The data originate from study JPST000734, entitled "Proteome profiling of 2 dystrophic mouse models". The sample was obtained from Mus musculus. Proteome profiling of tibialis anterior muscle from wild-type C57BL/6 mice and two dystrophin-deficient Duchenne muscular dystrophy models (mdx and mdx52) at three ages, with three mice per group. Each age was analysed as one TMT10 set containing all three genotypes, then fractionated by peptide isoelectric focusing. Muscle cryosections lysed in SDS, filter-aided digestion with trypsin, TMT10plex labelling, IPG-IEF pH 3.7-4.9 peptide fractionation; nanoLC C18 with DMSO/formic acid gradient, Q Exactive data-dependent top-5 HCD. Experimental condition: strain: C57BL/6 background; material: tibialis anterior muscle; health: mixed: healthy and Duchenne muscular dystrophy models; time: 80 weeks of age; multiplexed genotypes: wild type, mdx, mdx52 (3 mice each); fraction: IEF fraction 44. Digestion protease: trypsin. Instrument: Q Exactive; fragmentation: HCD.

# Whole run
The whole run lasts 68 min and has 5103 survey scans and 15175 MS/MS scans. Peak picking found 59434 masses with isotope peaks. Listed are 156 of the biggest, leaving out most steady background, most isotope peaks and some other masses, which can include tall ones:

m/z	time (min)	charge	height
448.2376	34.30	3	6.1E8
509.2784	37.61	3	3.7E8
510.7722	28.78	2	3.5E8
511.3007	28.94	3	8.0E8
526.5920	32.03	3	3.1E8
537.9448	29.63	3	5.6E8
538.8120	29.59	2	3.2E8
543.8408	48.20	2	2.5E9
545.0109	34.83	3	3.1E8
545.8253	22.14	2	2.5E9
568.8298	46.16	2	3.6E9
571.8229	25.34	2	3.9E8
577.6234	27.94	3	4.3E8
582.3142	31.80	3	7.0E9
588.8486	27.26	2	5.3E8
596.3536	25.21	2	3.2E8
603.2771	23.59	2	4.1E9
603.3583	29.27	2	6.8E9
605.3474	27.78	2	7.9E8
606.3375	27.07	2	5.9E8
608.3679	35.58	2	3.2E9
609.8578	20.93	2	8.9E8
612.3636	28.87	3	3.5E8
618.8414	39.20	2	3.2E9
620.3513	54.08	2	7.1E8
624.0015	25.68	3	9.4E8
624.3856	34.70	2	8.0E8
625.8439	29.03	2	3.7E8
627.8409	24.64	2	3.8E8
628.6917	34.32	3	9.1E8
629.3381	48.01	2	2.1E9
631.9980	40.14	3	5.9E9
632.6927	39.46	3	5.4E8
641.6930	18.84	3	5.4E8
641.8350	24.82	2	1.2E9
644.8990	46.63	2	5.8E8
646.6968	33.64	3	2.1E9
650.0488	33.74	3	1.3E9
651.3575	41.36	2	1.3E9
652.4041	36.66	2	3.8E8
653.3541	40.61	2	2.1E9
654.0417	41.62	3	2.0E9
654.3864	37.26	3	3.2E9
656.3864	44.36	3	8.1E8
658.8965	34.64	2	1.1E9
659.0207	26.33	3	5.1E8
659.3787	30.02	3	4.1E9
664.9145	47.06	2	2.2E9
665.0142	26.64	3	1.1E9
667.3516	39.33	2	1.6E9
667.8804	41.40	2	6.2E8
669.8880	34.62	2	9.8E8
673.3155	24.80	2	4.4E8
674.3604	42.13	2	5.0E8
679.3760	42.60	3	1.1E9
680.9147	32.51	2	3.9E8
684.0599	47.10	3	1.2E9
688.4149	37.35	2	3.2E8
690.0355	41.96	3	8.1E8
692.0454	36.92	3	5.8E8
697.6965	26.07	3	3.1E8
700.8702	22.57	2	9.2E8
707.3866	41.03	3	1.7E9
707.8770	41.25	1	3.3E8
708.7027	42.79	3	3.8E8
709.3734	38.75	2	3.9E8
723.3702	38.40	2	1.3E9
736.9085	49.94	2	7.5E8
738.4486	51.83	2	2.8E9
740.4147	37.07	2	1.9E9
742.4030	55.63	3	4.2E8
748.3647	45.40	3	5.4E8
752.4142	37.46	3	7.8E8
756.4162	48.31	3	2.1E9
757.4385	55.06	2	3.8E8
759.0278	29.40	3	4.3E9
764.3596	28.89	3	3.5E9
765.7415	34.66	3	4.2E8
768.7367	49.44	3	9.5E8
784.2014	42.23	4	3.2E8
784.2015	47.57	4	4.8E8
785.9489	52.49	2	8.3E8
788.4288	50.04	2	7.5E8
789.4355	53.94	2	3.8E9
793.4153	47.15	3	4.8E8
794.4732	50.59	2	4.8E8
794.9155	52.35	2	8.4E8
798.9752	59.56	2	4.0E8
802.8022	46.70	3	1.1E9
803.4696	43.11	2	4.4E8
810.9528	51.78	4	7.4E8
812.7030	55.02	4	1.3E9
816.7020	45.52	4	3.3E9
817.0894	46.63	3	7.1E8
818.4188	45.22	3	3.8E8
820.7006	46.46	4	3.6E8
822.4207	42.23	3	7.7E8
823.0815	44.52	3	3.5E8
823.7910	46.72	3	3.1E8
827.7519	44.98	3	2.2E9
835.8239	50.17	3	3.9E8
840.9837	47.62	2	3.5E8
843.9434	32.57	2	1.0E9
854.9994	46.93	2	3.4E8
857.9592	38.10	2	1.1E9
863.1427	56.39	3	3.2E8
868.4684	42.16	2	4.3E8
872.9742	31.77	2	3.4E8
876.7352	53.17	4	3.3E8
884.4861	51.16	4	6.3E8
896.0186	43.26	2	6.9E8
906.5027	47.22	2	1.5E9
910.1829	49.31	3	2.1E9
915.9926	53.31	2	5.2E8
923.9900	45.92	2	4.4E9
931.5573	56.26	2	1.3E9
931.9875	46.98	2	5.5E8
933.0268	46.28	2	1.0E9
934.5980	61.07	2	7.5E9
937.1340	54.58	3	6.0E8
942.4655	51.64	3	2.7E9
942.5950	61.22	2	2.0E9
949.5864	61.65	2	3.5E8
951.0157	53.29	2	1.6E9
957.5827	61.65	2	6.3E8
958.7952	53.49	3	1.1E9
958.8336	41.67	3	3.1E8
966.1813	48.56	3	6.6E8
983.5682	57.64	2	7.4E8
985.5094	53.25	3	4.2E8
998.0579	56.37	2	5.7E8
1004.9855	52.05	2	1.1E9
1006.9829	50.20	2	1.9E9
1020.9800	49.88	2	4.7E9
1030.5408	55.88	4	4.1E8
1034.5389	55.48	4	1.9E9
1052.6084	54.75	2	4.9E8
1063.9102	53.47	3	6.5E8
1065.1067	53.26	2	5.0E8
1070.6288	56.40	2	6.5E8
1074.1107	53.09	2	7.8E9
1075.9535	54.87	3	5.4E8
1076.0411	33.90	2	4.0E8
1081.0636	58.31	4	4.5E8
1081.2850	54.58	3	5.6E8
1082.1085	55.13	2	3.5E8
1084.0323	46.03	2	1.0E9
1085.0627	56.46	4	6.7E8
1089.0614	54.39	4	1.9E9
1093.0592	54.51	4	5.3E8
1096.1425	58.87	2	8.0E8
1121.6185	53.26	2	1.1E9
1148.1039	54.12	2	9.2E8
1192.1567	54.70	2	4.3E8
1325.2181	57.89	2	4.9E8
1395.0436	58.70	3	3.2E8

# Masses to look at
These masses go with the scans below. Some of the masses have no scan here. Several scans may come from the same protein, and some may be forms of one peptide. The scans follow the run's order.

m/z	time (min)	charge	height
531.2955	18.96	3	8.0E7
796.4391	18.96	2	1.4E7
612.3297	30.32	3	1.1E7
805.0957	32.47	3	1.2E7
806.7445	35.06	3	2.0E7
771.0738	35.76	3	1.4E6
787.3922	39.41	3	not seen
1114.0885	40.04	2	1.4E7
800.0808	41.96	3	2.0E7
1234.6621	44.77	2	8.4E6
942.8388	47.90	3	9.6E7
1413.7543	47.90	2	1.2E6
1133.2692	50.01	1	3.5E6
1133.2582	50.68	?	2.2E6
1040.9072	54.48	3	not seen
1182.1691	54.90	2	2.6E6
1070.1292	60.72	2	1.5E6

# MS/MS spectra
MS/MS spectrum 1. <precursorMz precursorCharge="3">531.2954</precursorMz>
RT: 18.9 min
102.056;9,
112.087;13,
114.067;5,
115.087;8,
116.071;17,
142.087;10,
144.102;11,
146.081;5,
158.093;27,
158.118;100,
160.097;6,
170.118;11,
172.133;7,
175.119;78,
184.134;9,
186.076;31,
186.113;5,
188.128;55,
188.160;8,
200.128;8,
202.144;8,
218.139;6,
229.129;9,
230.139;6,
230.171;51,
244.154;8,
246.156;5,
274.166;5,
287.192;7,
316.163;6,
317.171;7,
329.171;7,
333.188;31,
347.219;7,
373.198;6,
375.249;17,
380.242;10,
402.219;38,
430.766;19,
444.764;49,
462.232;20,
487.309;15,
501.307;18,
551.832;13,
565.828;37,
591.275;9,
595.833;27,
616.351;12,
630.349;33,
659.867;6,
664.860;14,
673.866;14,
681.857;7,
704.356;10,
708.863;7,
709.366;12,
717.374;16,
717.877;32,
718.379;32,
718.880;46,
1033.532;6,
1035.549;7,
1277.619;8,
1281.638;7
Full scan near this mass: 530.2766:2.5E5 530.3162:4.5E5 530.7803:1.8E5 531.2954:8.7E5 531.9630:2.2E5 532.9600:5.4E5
Sequences that fit:
#1 [TMT6plex]-GDK[TMT6plex]EIEESAR 99%
Source protein: Titin (Ttn, A2ASS6)
Assigned peaks:
* 175.119 = y1+
* 246.156 = y2+
* 333.188 = y3+
* 462.232 = y4+
* 591.275 = y5+
* 704.356 = y6+
* 595.833 = y8++
* 287.192 = b1+
* 402.219 = b2+
* 380.242 = b3++
* 444.764 = b4++
* 501.307 = b5++
* 565.828 = b6++
* 630.349 = b7++
* 673.866 = b8++
* 158.093 = y1-NH3+
* 229.129 = y2-NH3+
* 316.163 = y3-NH3+
* 664.860 = b8-H2O++
* 102.056 = E immonium
* 112.087 = R-NH3 immonium
* 230.171 = intact tag

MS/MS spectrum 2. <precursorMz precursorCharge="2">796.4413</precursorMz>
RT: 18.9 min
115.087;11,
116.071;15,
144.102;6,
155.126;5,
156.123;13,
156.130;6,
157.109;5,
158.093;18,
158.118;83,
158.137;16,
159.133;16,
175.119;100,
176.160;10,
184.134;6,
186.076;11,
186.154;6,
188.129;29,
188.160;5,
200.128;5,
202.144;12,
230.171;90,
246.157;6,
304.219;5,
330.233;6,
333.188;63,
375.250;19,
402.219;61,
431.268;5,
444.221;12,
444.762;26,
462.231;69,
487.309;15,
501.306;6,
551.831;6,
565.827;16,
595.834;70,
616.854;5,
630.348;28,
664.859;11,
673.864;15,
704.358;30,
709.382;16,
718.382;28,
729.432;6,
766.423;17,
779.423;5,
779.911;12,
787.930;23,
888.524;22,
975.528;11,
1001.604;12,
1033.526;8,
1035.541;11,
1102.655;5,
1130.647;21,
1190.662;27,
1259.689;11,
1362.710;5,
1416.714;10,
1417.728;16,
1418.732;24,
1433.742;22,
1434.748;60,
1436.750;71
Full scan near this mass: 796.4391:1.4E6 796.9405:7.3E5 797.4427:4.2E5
The same neutral mass as scan 1, at another charge and at about the same time. Shared peaks include that scan's b7++, b8++, y1+, y2+, y3+, y4+, y6+ and y8++.
Sequences that fit:
#1 [TMT6plex]-GDK[TMT6plex]EIEESAR 99%
Source protein: Titin (Ttn, A2ASS6)
Assigned peaks:
* 175.119 = y1+
* 246.157 = y2+
* 333.188 = y3+
* 462.231 = y4+
* 704.358 = y6+
* 1190.662 = y8+
* 595.834 = y8++
* 402.219 = b2+
* 888.524 = b4+
* 1001.604 = b5+
* 501.306 = b5++
* 1130.647 = b6+
* 565.827 = b6++
* 1259.689 = b7+
* 630.348 = b7++
* 673.864 = b8++
* 709.382 = b9++
* 157.109 = y1-H2O+
* 158.093 = y1-NH3+
* 444.221 = y4-H2O+
* 664.859 = b8-H2O++
* 1102.655 = a6+
* 787.930 = prec-NH3++
* 487.309 = K[TMT6plex]E internal
* 729.432 = K[TMT6plex]EIE internal
* 230.171 = intact tag

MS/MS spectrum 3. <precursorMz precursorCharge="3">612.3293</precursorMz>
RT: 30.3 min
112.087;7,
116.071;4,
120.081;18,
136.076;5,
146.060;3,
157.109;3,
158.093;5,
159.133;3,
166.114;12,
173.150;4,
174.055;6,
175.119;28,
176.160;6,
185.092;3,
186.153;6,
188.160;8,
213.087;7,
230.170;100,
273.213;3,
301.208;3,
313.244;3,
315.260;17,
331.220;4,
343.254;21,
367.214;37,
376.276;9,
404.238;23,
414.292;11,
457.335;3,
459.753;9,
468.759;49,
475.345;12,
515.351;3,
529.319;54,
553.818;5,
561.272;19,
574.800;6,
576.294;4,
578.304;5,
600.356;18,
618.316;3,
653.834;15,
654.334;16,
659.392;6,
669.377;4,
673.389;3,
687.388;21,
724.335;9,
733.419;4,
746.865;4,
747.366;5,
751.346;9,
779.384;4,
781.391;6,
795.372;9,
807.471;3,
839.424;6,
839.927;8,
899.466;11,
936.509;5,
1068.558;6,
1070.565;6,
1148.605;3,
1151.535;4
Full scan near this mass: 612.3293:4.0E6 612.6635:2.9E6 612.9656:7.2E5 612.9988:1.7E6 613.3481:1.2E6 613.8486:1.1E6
Sequences that fit:
#1 [TMT6plex]-IADASPDEGW[Dioxidation]K[TMT6plex]R 90%
Source protein: Titin (Ttn, A2ASS6)
Assigned peaks:
* 175.119 = y1+
* 807.471 = y4+
* 404.238 = y4++
* 936.509 = y5+
* 468.759 = y5++
* 574.800 = y7++
* 618.316 = y8++
* 653.834 = y9++
* 746.865 = y11++
* 343.254 = b1+
* 414.292 = b2+
* 529.319 = b3+
* 600.356 = b4+
* 687.388 = b5+
* 899.466 = b7+
* 157.109 = y1-H2O+
* 158.093 = y1-NH3+
* 515.351 = y2-NH3+
* 733.419 = y3-NH3+
* 367.214 = y3-NH3++
* 459.753 = y5-H2O++
* 669.377 = b5-H2O+
* 315.260 = a1+
* 659.392 = a5+
* 185.092 = SP internal
* 213.087 = PD internal
* 112.087 = R-NH3 immonium
* 230.170 = intact tag
* 654.334 = y9++ M+1
* 747.366 = y11++ M+1

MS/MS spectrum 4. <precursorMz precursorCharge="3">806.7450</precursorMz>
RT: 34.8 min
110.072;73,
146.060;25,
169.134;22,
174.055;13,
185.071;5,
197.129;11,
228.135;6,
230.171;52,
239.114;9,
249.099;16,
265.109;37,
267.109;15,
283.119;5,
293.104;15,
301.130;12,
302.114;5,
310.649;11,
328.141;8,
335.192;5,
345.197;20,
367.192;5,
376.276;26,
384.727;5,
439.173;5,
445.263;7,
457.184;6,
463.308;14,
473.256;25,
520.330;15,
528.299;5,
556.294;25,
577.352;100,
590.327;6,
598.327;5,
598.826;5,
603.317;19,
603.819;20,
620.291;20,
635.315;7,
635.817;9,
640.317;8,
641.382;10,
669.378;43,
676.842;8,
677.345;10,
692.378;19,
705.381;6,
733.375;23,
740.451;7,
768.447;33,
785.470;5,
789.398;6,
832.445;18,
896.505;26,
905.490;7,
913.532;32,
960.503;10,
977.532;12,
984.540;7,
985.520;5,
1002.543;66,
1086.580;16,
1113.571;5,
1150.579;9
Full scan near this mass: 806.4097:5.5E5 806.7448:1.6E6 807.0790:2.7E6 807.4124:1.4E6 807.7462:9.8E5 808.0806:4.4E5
Sequences that fit:
#1 [TMT6plex]-DQM[Oxidation]LVQW[Trp->Kynurenin]HEPVNDGGSK[TMT6plex] 90%
Source protein: Titin (Ttn, A2ASS6)
Assigned peaks:
* 376.276 = y1+
* 463.308 = y2+
* 520.330 = y3+
* 577.352 = y4+
* 692.378 = y5+
* 905.490 = y7+
* 1002.543 = y8+
* 345.197 = b1+
* 473.256 = b2+
* 620.291 = b3+
* 733.375 = b4+
* 832.445 = b5+
* 960.503 = b6+
* 1150.579 = b7+
* 789.398 = y6-NH3+
* 984.540 = y8-H2O+
* 985.520 = y8-NH3+
* 1113.571 = y9-H2O+
* 556.294 = b3-CH4SO+
* 669.378 = b4-CH4SO+
* 768.447 = b5-CH4SO+
* 896.505 = b6-CH4SO+
* 1086.580 = b7-CH4SO+
* 635.315 = b8-H2O++
* 445.263 = a2+
* 705.381 = a4+
* 169.134 = PV-CO internal
* 197.129 = PV internal
* 228.135 = VQ internal
* 239.114 = HE-CO internal
* 249.099 = HE-H2O internal
* 267.109 = HE internal
* 328.141 = W[Trp->Kynurenin]H internal
* 439.173 = W[Trp->Kynurenin]HE-H2O internal
* 457.184 = W[Trp->Kynurenin]HE internal
* 110.072 = H immonium
* 230.171 = intact tag
* 635.817 = b8-H2O++ M+1

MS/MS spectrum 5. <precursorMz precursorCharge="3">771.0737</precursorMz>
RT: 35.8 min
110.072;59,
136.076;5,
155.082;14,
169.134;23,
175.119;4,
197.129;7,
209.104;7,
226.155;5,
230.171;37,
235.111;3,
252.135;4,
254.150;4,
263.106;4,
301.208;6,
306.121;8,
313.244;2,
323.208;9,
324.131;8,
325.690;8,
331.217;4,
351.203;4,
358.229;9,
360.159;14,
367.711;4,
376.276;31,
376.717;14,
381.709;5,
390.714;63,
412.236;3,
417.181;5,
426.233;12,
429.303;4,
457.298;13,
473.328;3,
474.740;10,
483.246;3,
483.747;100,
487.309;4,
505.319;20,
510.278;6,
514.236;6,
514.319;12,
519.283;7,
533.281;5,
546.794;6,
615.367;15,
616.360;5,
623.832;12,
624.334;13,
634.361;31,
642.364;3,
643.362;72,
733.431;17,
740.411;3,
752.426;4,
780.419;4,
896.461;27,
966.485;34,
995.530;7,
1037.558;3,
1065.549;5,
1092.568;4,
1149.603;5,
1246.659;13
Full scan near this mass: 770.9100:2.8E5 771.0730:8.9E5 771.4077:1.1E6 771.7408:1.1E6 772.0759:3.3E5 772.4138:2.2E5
Sequences that fit:
#1 [TMT6plex]-AGVGEHADVPGPVM[Dioxidation]VEEK[TMT6plex] 90%
Source protein: Titin (Ttn, A2ASS6)
Assigned peaks:
* 376.276 = y1+
* 505.319 = y2+
* 634.361 = y3+
* 733.431 = y4+
* 896.461 = y5+
* 995.530 = y6+
* 546.794 = y7++
* 1149.603 = y8+
* 1246.659 = y9+
* 623.832 = y9++
* 301.208 = b1+
* 358.229 = b2+
* 457.298 = b3+
* 514.319 = b4+
* 643.362 = b5+
* 780.419 = b6+
* 390.714 = b6++
* 426.233 = b7++
* 966.485 = b8+
* 483.747 = b8++
* 1065.549 = b9+
* 533.281 = b9++
* 487.309 = y2-H2O+
* 381.709 = b6-H2O++
* 474.740 = b8-H2O++
* 429.303 = a3+
* 615.367 = a5+
* 752.426 = a6+
* 1037.558 = a9+
* 155.082 = PG internal
* 169.134 = VP-CO internal
* 197.129 = VP internal
* 209.104 = HA internal
* 235.111 = VM[Dioxidation]-CO internal
* 252.135 = PGP internal
* 254.150 = VPG internal
* 263.106 = VM[Dioxidation] internal
* 306.121 = GEH-H2O internal
* 324.131 = GEH internal
* 351.203 = VPGP internal
* 360.159 = PVM[Dioxidation] internal
* 417.181 = GPVM[Dioxidation] internal
* 514.236 = PGPVM[Dioxidation] internal
* 110.072 = H immonium
* 230.171 = intact tag
* 624.334 = y9++ M+1

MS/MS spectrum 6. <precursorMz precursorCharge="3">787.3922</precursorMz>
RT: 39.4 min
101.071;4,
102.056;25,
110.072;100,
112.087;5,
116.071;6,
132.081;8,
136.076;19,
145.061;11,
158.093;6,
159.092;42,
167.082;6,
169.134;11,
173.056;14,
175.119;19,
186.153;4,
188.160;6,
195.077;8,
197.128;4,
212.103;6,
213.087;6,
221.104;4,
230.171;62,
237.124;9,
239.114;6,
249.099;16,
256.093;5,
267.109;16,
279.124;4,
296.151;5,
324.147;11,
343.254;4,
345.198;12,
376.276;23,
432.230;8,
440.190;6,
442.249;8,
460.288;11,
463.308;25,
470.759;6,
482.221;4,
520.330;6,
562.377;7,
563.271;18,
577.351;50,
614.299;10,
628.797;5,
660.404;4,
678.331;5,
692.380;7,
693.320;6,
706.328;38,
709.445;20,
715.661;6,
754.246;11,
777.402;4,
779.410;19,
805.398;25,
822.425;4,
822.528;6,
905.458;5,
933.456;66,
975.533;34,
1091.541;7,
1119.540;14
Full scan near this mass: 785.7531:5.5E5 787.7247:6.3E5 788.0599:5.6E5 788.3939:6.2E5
Sequences that fit:
#1 [TMT6plex]-DSME[Methyl]VQWHEPVSDGGSK[TMT6plex] 90%
Source protein: Titin (Ttn, A2ASS6)
Assigned peaks:
* 376.276 = y1+
* 463.308 = y2+
* 520.330 = y3+
* 577.351 = y4+
* 692.380 = y5+
* 779.410 = y6+
* 975.533 = y8+
* 345.198 = b1+
* 432.230 = b2+
* 563.271 = b3+
* 706.328 = b4+
* 805.398 = b5+
* 933.456 = b6+
* 1119.540 = b7+
* 628.797 = b8++
* 693.320 = b9++
* 678.331 = a4+
* 777.402 = a5+
* 905.458 = a6+
* 1091.541 = a7+
* 145.061 = GS internal
* 169.134 = PV-CO internal
* 173.056 = DG internal
* 197.128 = PV internal
* 239.114 = HE-CO internal
* 249.099 = HE-H2O internal
* 267.109 = HE internal
* 296.151 = WH-CO internal
* 324.147 = WH internal
* 101.071 = Q immonium
* 102.056 = E immonium
* 110.072 = H immonium
* 159.092 = W immonium
* 230.171 = intact tag

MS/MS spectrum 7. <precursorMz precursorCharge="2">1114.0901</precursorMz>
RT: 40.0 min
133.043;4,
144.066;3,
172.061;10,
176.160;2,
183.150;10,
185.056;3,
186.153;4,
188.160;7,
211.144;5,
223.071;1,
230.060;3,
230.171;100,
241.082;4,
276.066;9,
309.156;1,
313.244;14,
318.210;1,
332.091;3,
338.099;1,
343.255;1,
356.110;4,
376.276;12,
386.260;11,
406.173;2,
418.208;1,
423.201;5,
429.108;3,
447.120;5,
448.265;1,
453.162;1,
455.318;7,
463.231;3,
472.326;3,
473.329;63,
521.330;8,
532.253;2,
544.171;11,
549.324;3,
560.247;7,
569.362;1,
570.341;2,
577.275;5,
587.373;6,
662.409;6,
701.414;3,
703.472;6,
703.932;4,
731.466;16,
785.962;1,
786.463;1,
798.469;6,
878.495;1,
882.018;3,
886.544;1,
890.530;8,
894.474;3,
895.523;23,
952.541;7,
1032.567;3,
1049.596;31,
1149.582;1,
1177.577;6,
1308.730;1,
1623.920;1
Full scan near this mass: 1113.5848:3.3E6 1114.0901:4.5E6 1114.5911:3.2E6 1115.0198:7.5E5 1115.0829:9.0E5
Sequences that fit:
#1 [TMT6plex]-AC[Carbamidomethyl]DPIYK[Succinyl]PGPPNNPK[TMT6plex] as its M+1 isotope 90%
Source protein: Titin (Ttn, A2ASS6)
Assigned peaks:
* 376.276 = y1+
* 473.329 = y2+
* 587.373 = y3+
* 701.414 = y4+
* 798.469 = y5+
* 895.523 = y6+
* 952.541 = y7+
* 1049.596 = y8+
* 1177.577 = b7+
* 455.318 = y2-H2O+
* 569.362 = y3-H2O+
* 570.341 = y3-NH3+
* 878.495 = y6-NH3+
* 1032.567 = y8-NH3+
* 1149.582 = a7+
* 309.156 = PPN internal
* 423.201 = PPNN internal
* 463.231 = PGPPN internal
* 577.275 = PGPPNN internal
* 133.043 = C(cam) immonium
* 230.171 = intact tag

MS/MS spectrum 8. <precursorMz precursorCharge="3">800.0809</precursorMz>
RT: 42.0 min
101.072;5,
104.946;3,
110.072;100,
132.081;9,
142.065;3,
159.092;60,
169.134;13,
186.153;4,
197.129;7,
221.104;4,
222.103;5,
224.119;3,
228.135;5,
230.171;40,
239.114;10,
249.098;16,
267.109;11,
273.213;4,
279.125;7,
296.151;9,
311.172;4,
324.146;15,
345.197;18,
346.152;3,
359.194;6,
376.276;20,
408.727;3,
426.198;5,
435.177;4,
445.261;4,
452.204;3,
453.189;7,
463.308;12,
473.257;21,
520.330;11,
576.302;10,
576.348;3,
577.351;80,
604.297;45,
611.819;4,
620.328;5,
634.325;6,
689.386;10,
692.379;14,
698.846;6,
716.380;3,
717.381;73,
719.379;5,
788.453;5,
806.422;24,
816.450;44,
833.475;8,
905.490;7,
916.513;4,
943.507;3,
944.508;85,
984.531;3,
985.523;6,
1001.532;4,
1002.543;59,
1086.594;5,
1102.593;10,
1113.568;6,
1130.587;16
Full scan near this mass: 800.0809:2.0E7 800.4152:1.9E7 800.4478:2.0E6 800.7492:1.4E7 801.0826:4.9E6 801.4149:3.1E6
Relative to scan 4, this peptide measures about 19.99 Da lighter. The peaks in common include scan 4's b2+, y1+, y2+, y3+, y4+, y5+, y7+ and y8+. Shifted by that mass: that scan's b7+ to 1130.587.
Sequences that fit:
#1 [TMT6plex]-DQMLVQWHEPVNDGGSK[TMT6plex] 99%
Source protein: Titin (Ttn, A2ASS6)
Assigned peaks:
* 376.276 = y1+
* 463.308 = y2+
* 520.330 = y3+
* 577.351 = y4+
* 692.379 = y5+
* 806.422 = y6+
* 905.490 = y7+
* 1002.543 = y8+
* 345.197 = b1+
* 473.257 = b2+
* 604.297 = b3+
* 717.381 = b4+
* 816.450 = b5+
* 944.508 = b6+
* 1130.587 = b7+
* 634.325 = b8++
* 698.846 = b9++
* 984.531 = y8-H2O+
* 985.523 = y8-NH3+
* 1113.568 = b7-NH3+
* 445.261 = a2+
* 576.302 = a3+
* 689.386 = a4+
* 788.453 = a5+
* 916.513 = a6+
* 1102.593 = a7+
* 169.134 = PV-CO internal
* 197.129 = PV internal
* 228.135 = VQ internal
* 239.114 = HE-CO internal
* 249.098 = HE-H2O internal
* 267.109 = HE internal
* 296.151 = WH-CO internal
* 311.172 = PVN internal
* 324.146 = WH internal
* 426.198 = PVND internal
* 435.177 = WHE-H2O internal
* 452.204 = QWH internal
* 453.189 = WHE internal
* 101.072 = Q immonium
* 110.072 = H immonium
* 159.092 = W immonium
* 230.171 = intact tag

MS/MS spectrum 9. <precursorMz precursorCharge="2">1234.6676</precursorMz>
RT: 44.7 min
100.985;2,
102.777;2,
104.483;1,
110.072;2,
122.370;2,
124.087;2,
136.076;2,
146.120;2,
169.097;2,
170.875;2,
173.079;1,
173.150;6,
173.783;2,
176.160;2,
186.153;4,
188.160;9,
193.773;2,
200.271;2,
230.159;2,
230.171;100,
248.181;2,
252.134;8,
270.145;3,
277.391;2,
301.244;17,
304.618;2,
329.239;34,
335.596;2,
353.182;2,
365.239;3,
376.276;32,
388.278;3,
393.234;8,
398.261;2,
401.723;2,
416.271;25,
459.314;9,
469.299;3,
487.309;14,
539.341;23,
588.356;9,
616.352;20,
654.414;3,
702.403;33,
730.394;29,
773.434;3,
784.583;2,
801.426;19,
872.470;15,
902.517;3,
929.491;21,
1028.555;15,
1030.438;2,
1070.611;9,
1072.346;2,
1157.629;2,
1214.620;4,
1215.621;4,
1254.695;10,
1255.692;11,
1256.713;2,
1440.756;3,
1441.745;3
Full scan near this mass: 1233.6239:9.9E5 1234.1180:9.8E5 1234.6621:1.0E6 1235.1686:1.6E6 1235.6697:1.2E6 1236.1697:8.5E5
Sequences that fit:
#1 [TMT6plex]-VSAENAAGVGEPSPATVYYK[TMT6plex] 90%
Source protein: Titin (Ttn, A2ASS6)
Assigned peaks:
* 376.276 = y1+
* 539.341 = y2+
* 702.403 = y3+
* 902.517 = y5+
* 1070.611 = y7+
* 1254.695 = y9+
* 1440.756 = y11+
* 329.239 = b1+
* 416.271 = b2+
* 487.309 = b3+
* 616.352 = b4+
* 730.394 = b5+
* 801.426 = b6+
* 872.470 = b7+
* 929.491 = b8+
* 1028.555 = b9+
* 1214.620 = b11+
* 398.261 = b2-H2O+
* 469.299 = b3-H2O+
* 301.244 = a1+
* 388.278 = a2+
* 459.314 = a3+
* 588.356 = a4+
* 773.434 = a6+
* 169.097 = PA internal
* 252.134 = PAT-H2O internal
* 270.145 = PAT internal
* 353.182 = PSPA internal
* 136.076 = Y immonium
* 230.171 = intact tag
* 1215.621 = b11+ M+1
* 1255.692 = y9+ M+1

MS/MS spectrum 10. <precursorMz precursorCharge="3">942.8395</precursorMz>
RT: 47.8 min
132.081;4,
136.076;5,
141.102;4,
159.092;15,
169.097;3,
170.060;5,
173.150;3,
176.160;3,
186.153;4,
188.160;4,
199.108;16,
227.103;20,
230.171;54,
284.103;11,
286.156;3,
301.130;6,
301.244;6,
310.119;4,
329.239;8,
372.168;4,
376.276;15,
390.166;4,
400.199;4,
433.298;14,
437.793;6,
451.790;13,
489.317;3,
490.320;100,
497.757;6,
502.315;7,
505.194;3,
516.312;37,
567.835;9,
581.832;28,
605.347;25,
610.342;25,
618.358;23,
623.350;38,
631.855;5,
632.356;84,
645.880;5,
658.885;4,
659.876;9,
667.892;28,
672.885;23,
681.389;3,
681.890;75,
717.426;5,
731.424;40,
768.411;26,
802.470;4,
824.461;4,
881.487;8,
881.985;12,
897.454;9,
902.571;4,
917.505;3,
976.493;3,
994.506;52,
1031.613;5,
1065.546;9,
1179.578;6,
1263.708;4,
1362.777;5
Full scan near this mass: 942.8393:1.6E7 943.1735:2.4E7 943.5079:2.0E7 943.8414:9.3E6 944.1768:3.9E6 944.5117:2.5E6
Sequences that fit:
#1 [TMT6plex]-VSK[TMT6plex]EEMTVVWNAPEYDGGK[TMT6plex] 99%
Source protein: Titin (Ttn, A2ASS6)
Assigned peaks:
* 376.276 = y1+
* 433.298 = y2+
* 490.320 = y3+
* 605.347 = y4+
* 768.411 = y5+
* 897.454 = y6+
* 994.506 = y7+
* 497.757 = y7++
* 1065.546 = y8+
* 1179.578 = y9+
* 329.239 = b1+
* 902.571 = b4+
* 451.790 = b4++
* 1031.613 = b5+
* 516.312 = b5++
* 581.832 = b6++
* 1263.708 = b7+
* 632.356 = b7++
* 1362.777 = b8+
* 681.890 = b8++
* 731.424 = b9++
* 824.461 = b10++
* 881.487 = b11++
* 976.493 = y7-H2O+
* 623.350 = b7-H2O++
* 672.885 = b8-H2O++
* 301.244 = a1+
* 141.102 = AP-CO internal
* 169.097 = AP internal
* 199.108 = PE-CO internal
* 227.103 = PE internal
* 286.156 = VW internal
* 301.130 = WN internal
* 372.168 = WNA internal
* 390.166 = PEY internal
* 400.199 = VWN internal
* 505.194 = PEYD internal
* 136.076 = Y immonium
* 159.092 = W immonium
* 230.171 = intact tag
* 881.985 = b11++ M+1

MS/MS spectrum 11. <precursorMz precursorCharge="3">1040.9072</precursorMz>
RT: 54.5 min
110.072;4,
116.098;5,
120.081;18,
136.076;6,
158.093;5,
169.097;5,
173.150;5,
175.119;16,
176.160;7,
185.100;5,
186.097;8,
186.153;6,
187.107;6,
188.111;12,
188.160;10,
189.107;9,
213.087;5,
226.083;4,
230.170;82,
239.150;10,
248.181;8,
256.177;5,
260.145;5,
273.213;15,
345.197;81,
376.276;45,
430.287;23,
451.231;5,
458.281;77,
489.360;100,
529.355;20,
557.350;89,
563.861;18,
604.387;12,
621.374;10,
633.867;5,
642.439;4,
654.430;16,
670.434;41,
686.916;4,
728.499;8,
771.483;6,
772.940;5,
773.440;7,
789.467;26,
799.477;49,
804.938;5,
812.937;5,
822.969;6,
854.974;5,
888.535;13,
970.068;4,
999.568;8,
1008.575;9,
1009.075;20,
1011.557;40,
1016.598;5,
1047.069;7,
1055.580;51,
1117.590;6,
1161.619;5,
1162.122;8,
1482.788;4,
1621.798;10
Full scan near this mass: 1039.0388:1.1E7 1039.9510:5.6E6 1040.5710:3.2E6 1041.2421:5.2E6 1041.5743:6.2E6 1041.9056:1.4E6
Sequences that fit:
#1 [TMT6plex]-DLVIEPDVRPAFSSYSVQVGQDLK[TMT6plex] 99%
Source protein: Titin (Ttn, A2ASS6)
Assigned peaks:
* 376.276 = y1+
* 489.360 = y2+
* 604.387 = y3+
* 789.467 = y5+
* 888.535 = y6+
* 1016.598 = y7+
* 1055.580 = y17++
* 1161.619 = y19++
* 345.197 = b1+
* 458.281 = b2+
* 557.350 = b3+
* 670.434 = b4+
* 799.477 = b5+
* 1011.557 = b7+
* 633.867 = b9++
* 999.568 = y7-NH3+
* 1047.069 = y17-NH3++
* 430.287 = a2+
* 529.355 = a3+
* 642.439 = a4+
* 771.483 = a5+
* 169.097 = PA internal
* 187.107 = SV internal
* 213.087 = PD internal
* 256.177 = VR internal
* 120.081 = F immonium
* 136.076 = Y immonium
* 230.170 = intact tag
* 1162.122 = y19++ M+1

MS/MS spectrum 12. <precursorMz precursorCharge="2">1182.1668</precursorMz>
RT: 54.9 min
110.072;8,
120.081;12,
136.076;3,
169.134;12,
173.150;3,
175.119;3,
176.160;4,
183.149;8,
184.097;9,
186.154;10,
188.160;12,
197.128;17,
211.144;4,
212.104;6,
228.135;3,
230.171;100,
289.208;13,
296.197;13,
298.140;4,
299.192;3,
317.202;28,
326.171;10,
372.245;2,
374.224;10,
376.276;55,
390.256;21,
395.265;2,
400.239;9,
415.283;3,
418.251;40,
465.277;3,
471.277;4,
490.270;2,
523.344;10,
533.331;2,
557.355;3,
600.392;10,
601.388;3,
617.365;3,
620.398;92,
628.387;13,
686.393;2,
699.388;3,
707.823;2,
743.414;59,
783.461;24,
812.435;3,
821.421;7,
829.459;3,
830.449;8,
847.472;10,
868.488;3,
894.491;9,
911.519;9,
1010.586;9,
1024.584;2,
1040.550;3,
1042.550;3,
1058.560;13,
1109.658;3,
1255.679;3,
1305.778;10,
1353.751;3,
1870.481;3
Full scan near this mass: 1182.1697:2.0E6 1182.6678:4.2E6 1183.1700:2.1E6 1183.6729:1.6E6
Sequences that fit:
#1 [TMT6plex]-STPLDSK[Succinyl]PVVVQYPFK[TMT6plex] 90%
Source protein: Titin (Ttn, A2ASS6)
Assigned peaks:
* 376.276 = y1+
* 523.344 = y2+
* 620.398 = y3+
* 783.461 = y4+
* 911.519 = y5+
* 1010.586 = y6+
* 1109.658 = y7+
* 1305.778 = y9+
* 317.202 = b1+
* 418.251 = b2+
* 628.387 = b4+
* 743.414 = b5+
* 830.449 = b6+
* 1058.560 = b7+
* 1353.751 = b10+
* 894.491 = y5-NH3+
* 400.239 = b2-H2O+
* 812.435 = b6-H2O+
* 1040.550 = b7-H2O+
* 289.208 = a1+
* 390.256 = a2+
* 600.392 = a4+
* 169.134 = PV-CO internal
* 183.149 = PL-CO internal
* 197.128 = PV internal
* 211.144 = PL internal
* 228.135 = VQ internal
* 296.197 = PVV internal
* 326.171 = K[Succinyl]P internal
* 395.265 = PVVV internal
* 490.270 = VVQY internal
* 120.081 = F immonium
* 136.076 = Y immonium
* 230.171 = intact tag

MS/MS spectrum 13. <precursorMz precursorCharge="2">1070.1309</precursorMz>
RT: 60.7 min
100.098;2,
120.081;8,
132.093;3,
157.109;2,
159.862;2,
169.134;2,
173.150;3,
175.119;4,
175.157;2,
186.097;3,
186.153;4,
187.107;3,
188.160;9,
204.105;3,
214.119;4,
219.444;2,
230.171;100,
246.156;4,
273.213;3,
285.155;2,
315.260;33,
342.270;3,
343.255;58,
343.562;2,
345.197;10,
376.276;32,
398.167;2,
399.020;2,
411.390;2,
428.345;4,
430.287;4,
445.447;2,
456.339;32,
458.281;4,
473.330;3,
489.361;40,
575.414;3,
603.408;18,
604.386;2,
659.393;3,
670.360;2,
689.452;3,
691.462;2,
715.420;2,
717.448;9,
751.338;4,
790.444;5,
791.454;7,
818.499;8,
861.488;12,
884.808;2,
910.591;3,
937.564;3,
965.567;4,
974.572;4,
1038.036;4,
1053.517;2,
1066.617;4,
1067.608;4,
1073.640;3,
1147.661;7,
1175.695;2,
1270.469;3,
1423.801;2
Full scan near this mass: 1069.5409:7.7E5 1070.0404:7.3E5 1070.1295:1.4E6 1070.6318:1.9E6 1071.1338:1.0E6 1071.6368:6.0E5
Sequences that fit:
#1 [TMT6plex]-LLFNTFTVLAGEDLK[TMT6plex] 99%
Source protein: Titin (Ttn, A2ASS6)
Assigned peaks:
* 376.276 = y1+
* 489.361 = y2+
* 604.386 = y3+
* 790.444 = y5+
* 861.488 = y6+
* 974.572 = y7+
* 1073.640 = y8+
* 343.255 = b1+
* 456.339 = b2+
* 603.408 = b3+
* 717.448 = b4+
* 818.499 = b5+
* 965.567 = b6+
* 1066.617 = b7+
* 715.420 = y4-H2O+
* 1147.661 = b8-H2O+
* 315.260 = a1+
* 428.345 = a2+
* 575.414 = a3+
* 689.452 = a4+
* 120.081 = F immonium
* 230.171 = intact tag

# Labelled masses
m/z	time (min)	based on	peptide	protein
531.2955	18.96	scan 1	[TMT6plex]-GDK[TMT6plex]EIEESAR	Ttn
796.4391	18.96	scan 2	[TMT6plex]-GDK[TMT6plex]EIEESAR	Ttn
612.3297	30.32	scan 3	[TMT6plex]-IADASPDEGW[Dioxidation]K[TMT6plex]R	Ttn
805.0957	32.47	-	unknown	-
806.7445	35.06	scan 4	[TMT6plex]-DQM[Oxidation]LVQW[Trp->Kynurenin]HEPVNDGGSK[TMT6plex]	Ttn
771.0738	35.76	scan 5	[TMT6plex]-AGVGEHADVPGPVM[Dioxidation]VEEK[TMT6plex]	Ttn
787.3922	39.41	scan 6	[TMT6plex]-DSME[Methyl]VQWHEPVSDGGSK[TMT6plex]	Ttn
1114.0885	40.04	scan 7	[TMT6plex]-AC[Carbamidomethyl]DPIYK[Succinyl]PGPPNNPK[TMT6plex] as its M+1 isotope	Ttn
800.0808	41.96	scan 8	[TMT6plex]-DQMLVQWHEPVNDGGSK[TMT6plex]	Ttn
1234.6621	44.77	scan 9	[TMT6plex]-VSAENAAGVGEPSPATVYYK[TMT6plex]	Ttn
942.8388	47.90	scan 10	[TMT6plex]-VSK[TMT6plex]EEMTVVWNAPEYDGGK[TMT6plex]	Ttn
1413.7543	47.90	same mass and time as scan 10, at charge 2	[TMT6plex]-VSK[TMT6plex]EEMTVVWNAPEYDGGK[TMT6plex]	Ttn
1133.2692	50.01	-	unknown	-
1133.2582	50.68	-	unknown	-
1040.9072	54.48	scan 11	[TMT6plex]-DLVIEPDVRPAFSSYSVQVGQDLK[TMT6plex]	Ttn
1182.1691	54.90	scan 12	[TMT6plex]-STPLDSK[Succinyl]PVVVQYPFK[TMT6plex]	Ttn
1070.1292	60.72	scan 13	[TMT6plex]-LLFNTFTVLAGEDLK[TMT6plex]	Ttn

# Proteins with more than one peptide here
- Scans 1, 2, 3, 4, 5, 6, 7, 8, 9, 10, 11, 12 and 13: 11 peptides of Titin (Ttn, A2ASS6). These scans cover residues 20196-20214, 20328-20339, 23941-23955, 24144-24160, 24620-24634, 24708-24725, 25014-25037, 25451-25460, 25682-25701, 26277-26292 and 26308-26324 of its 35213 residues.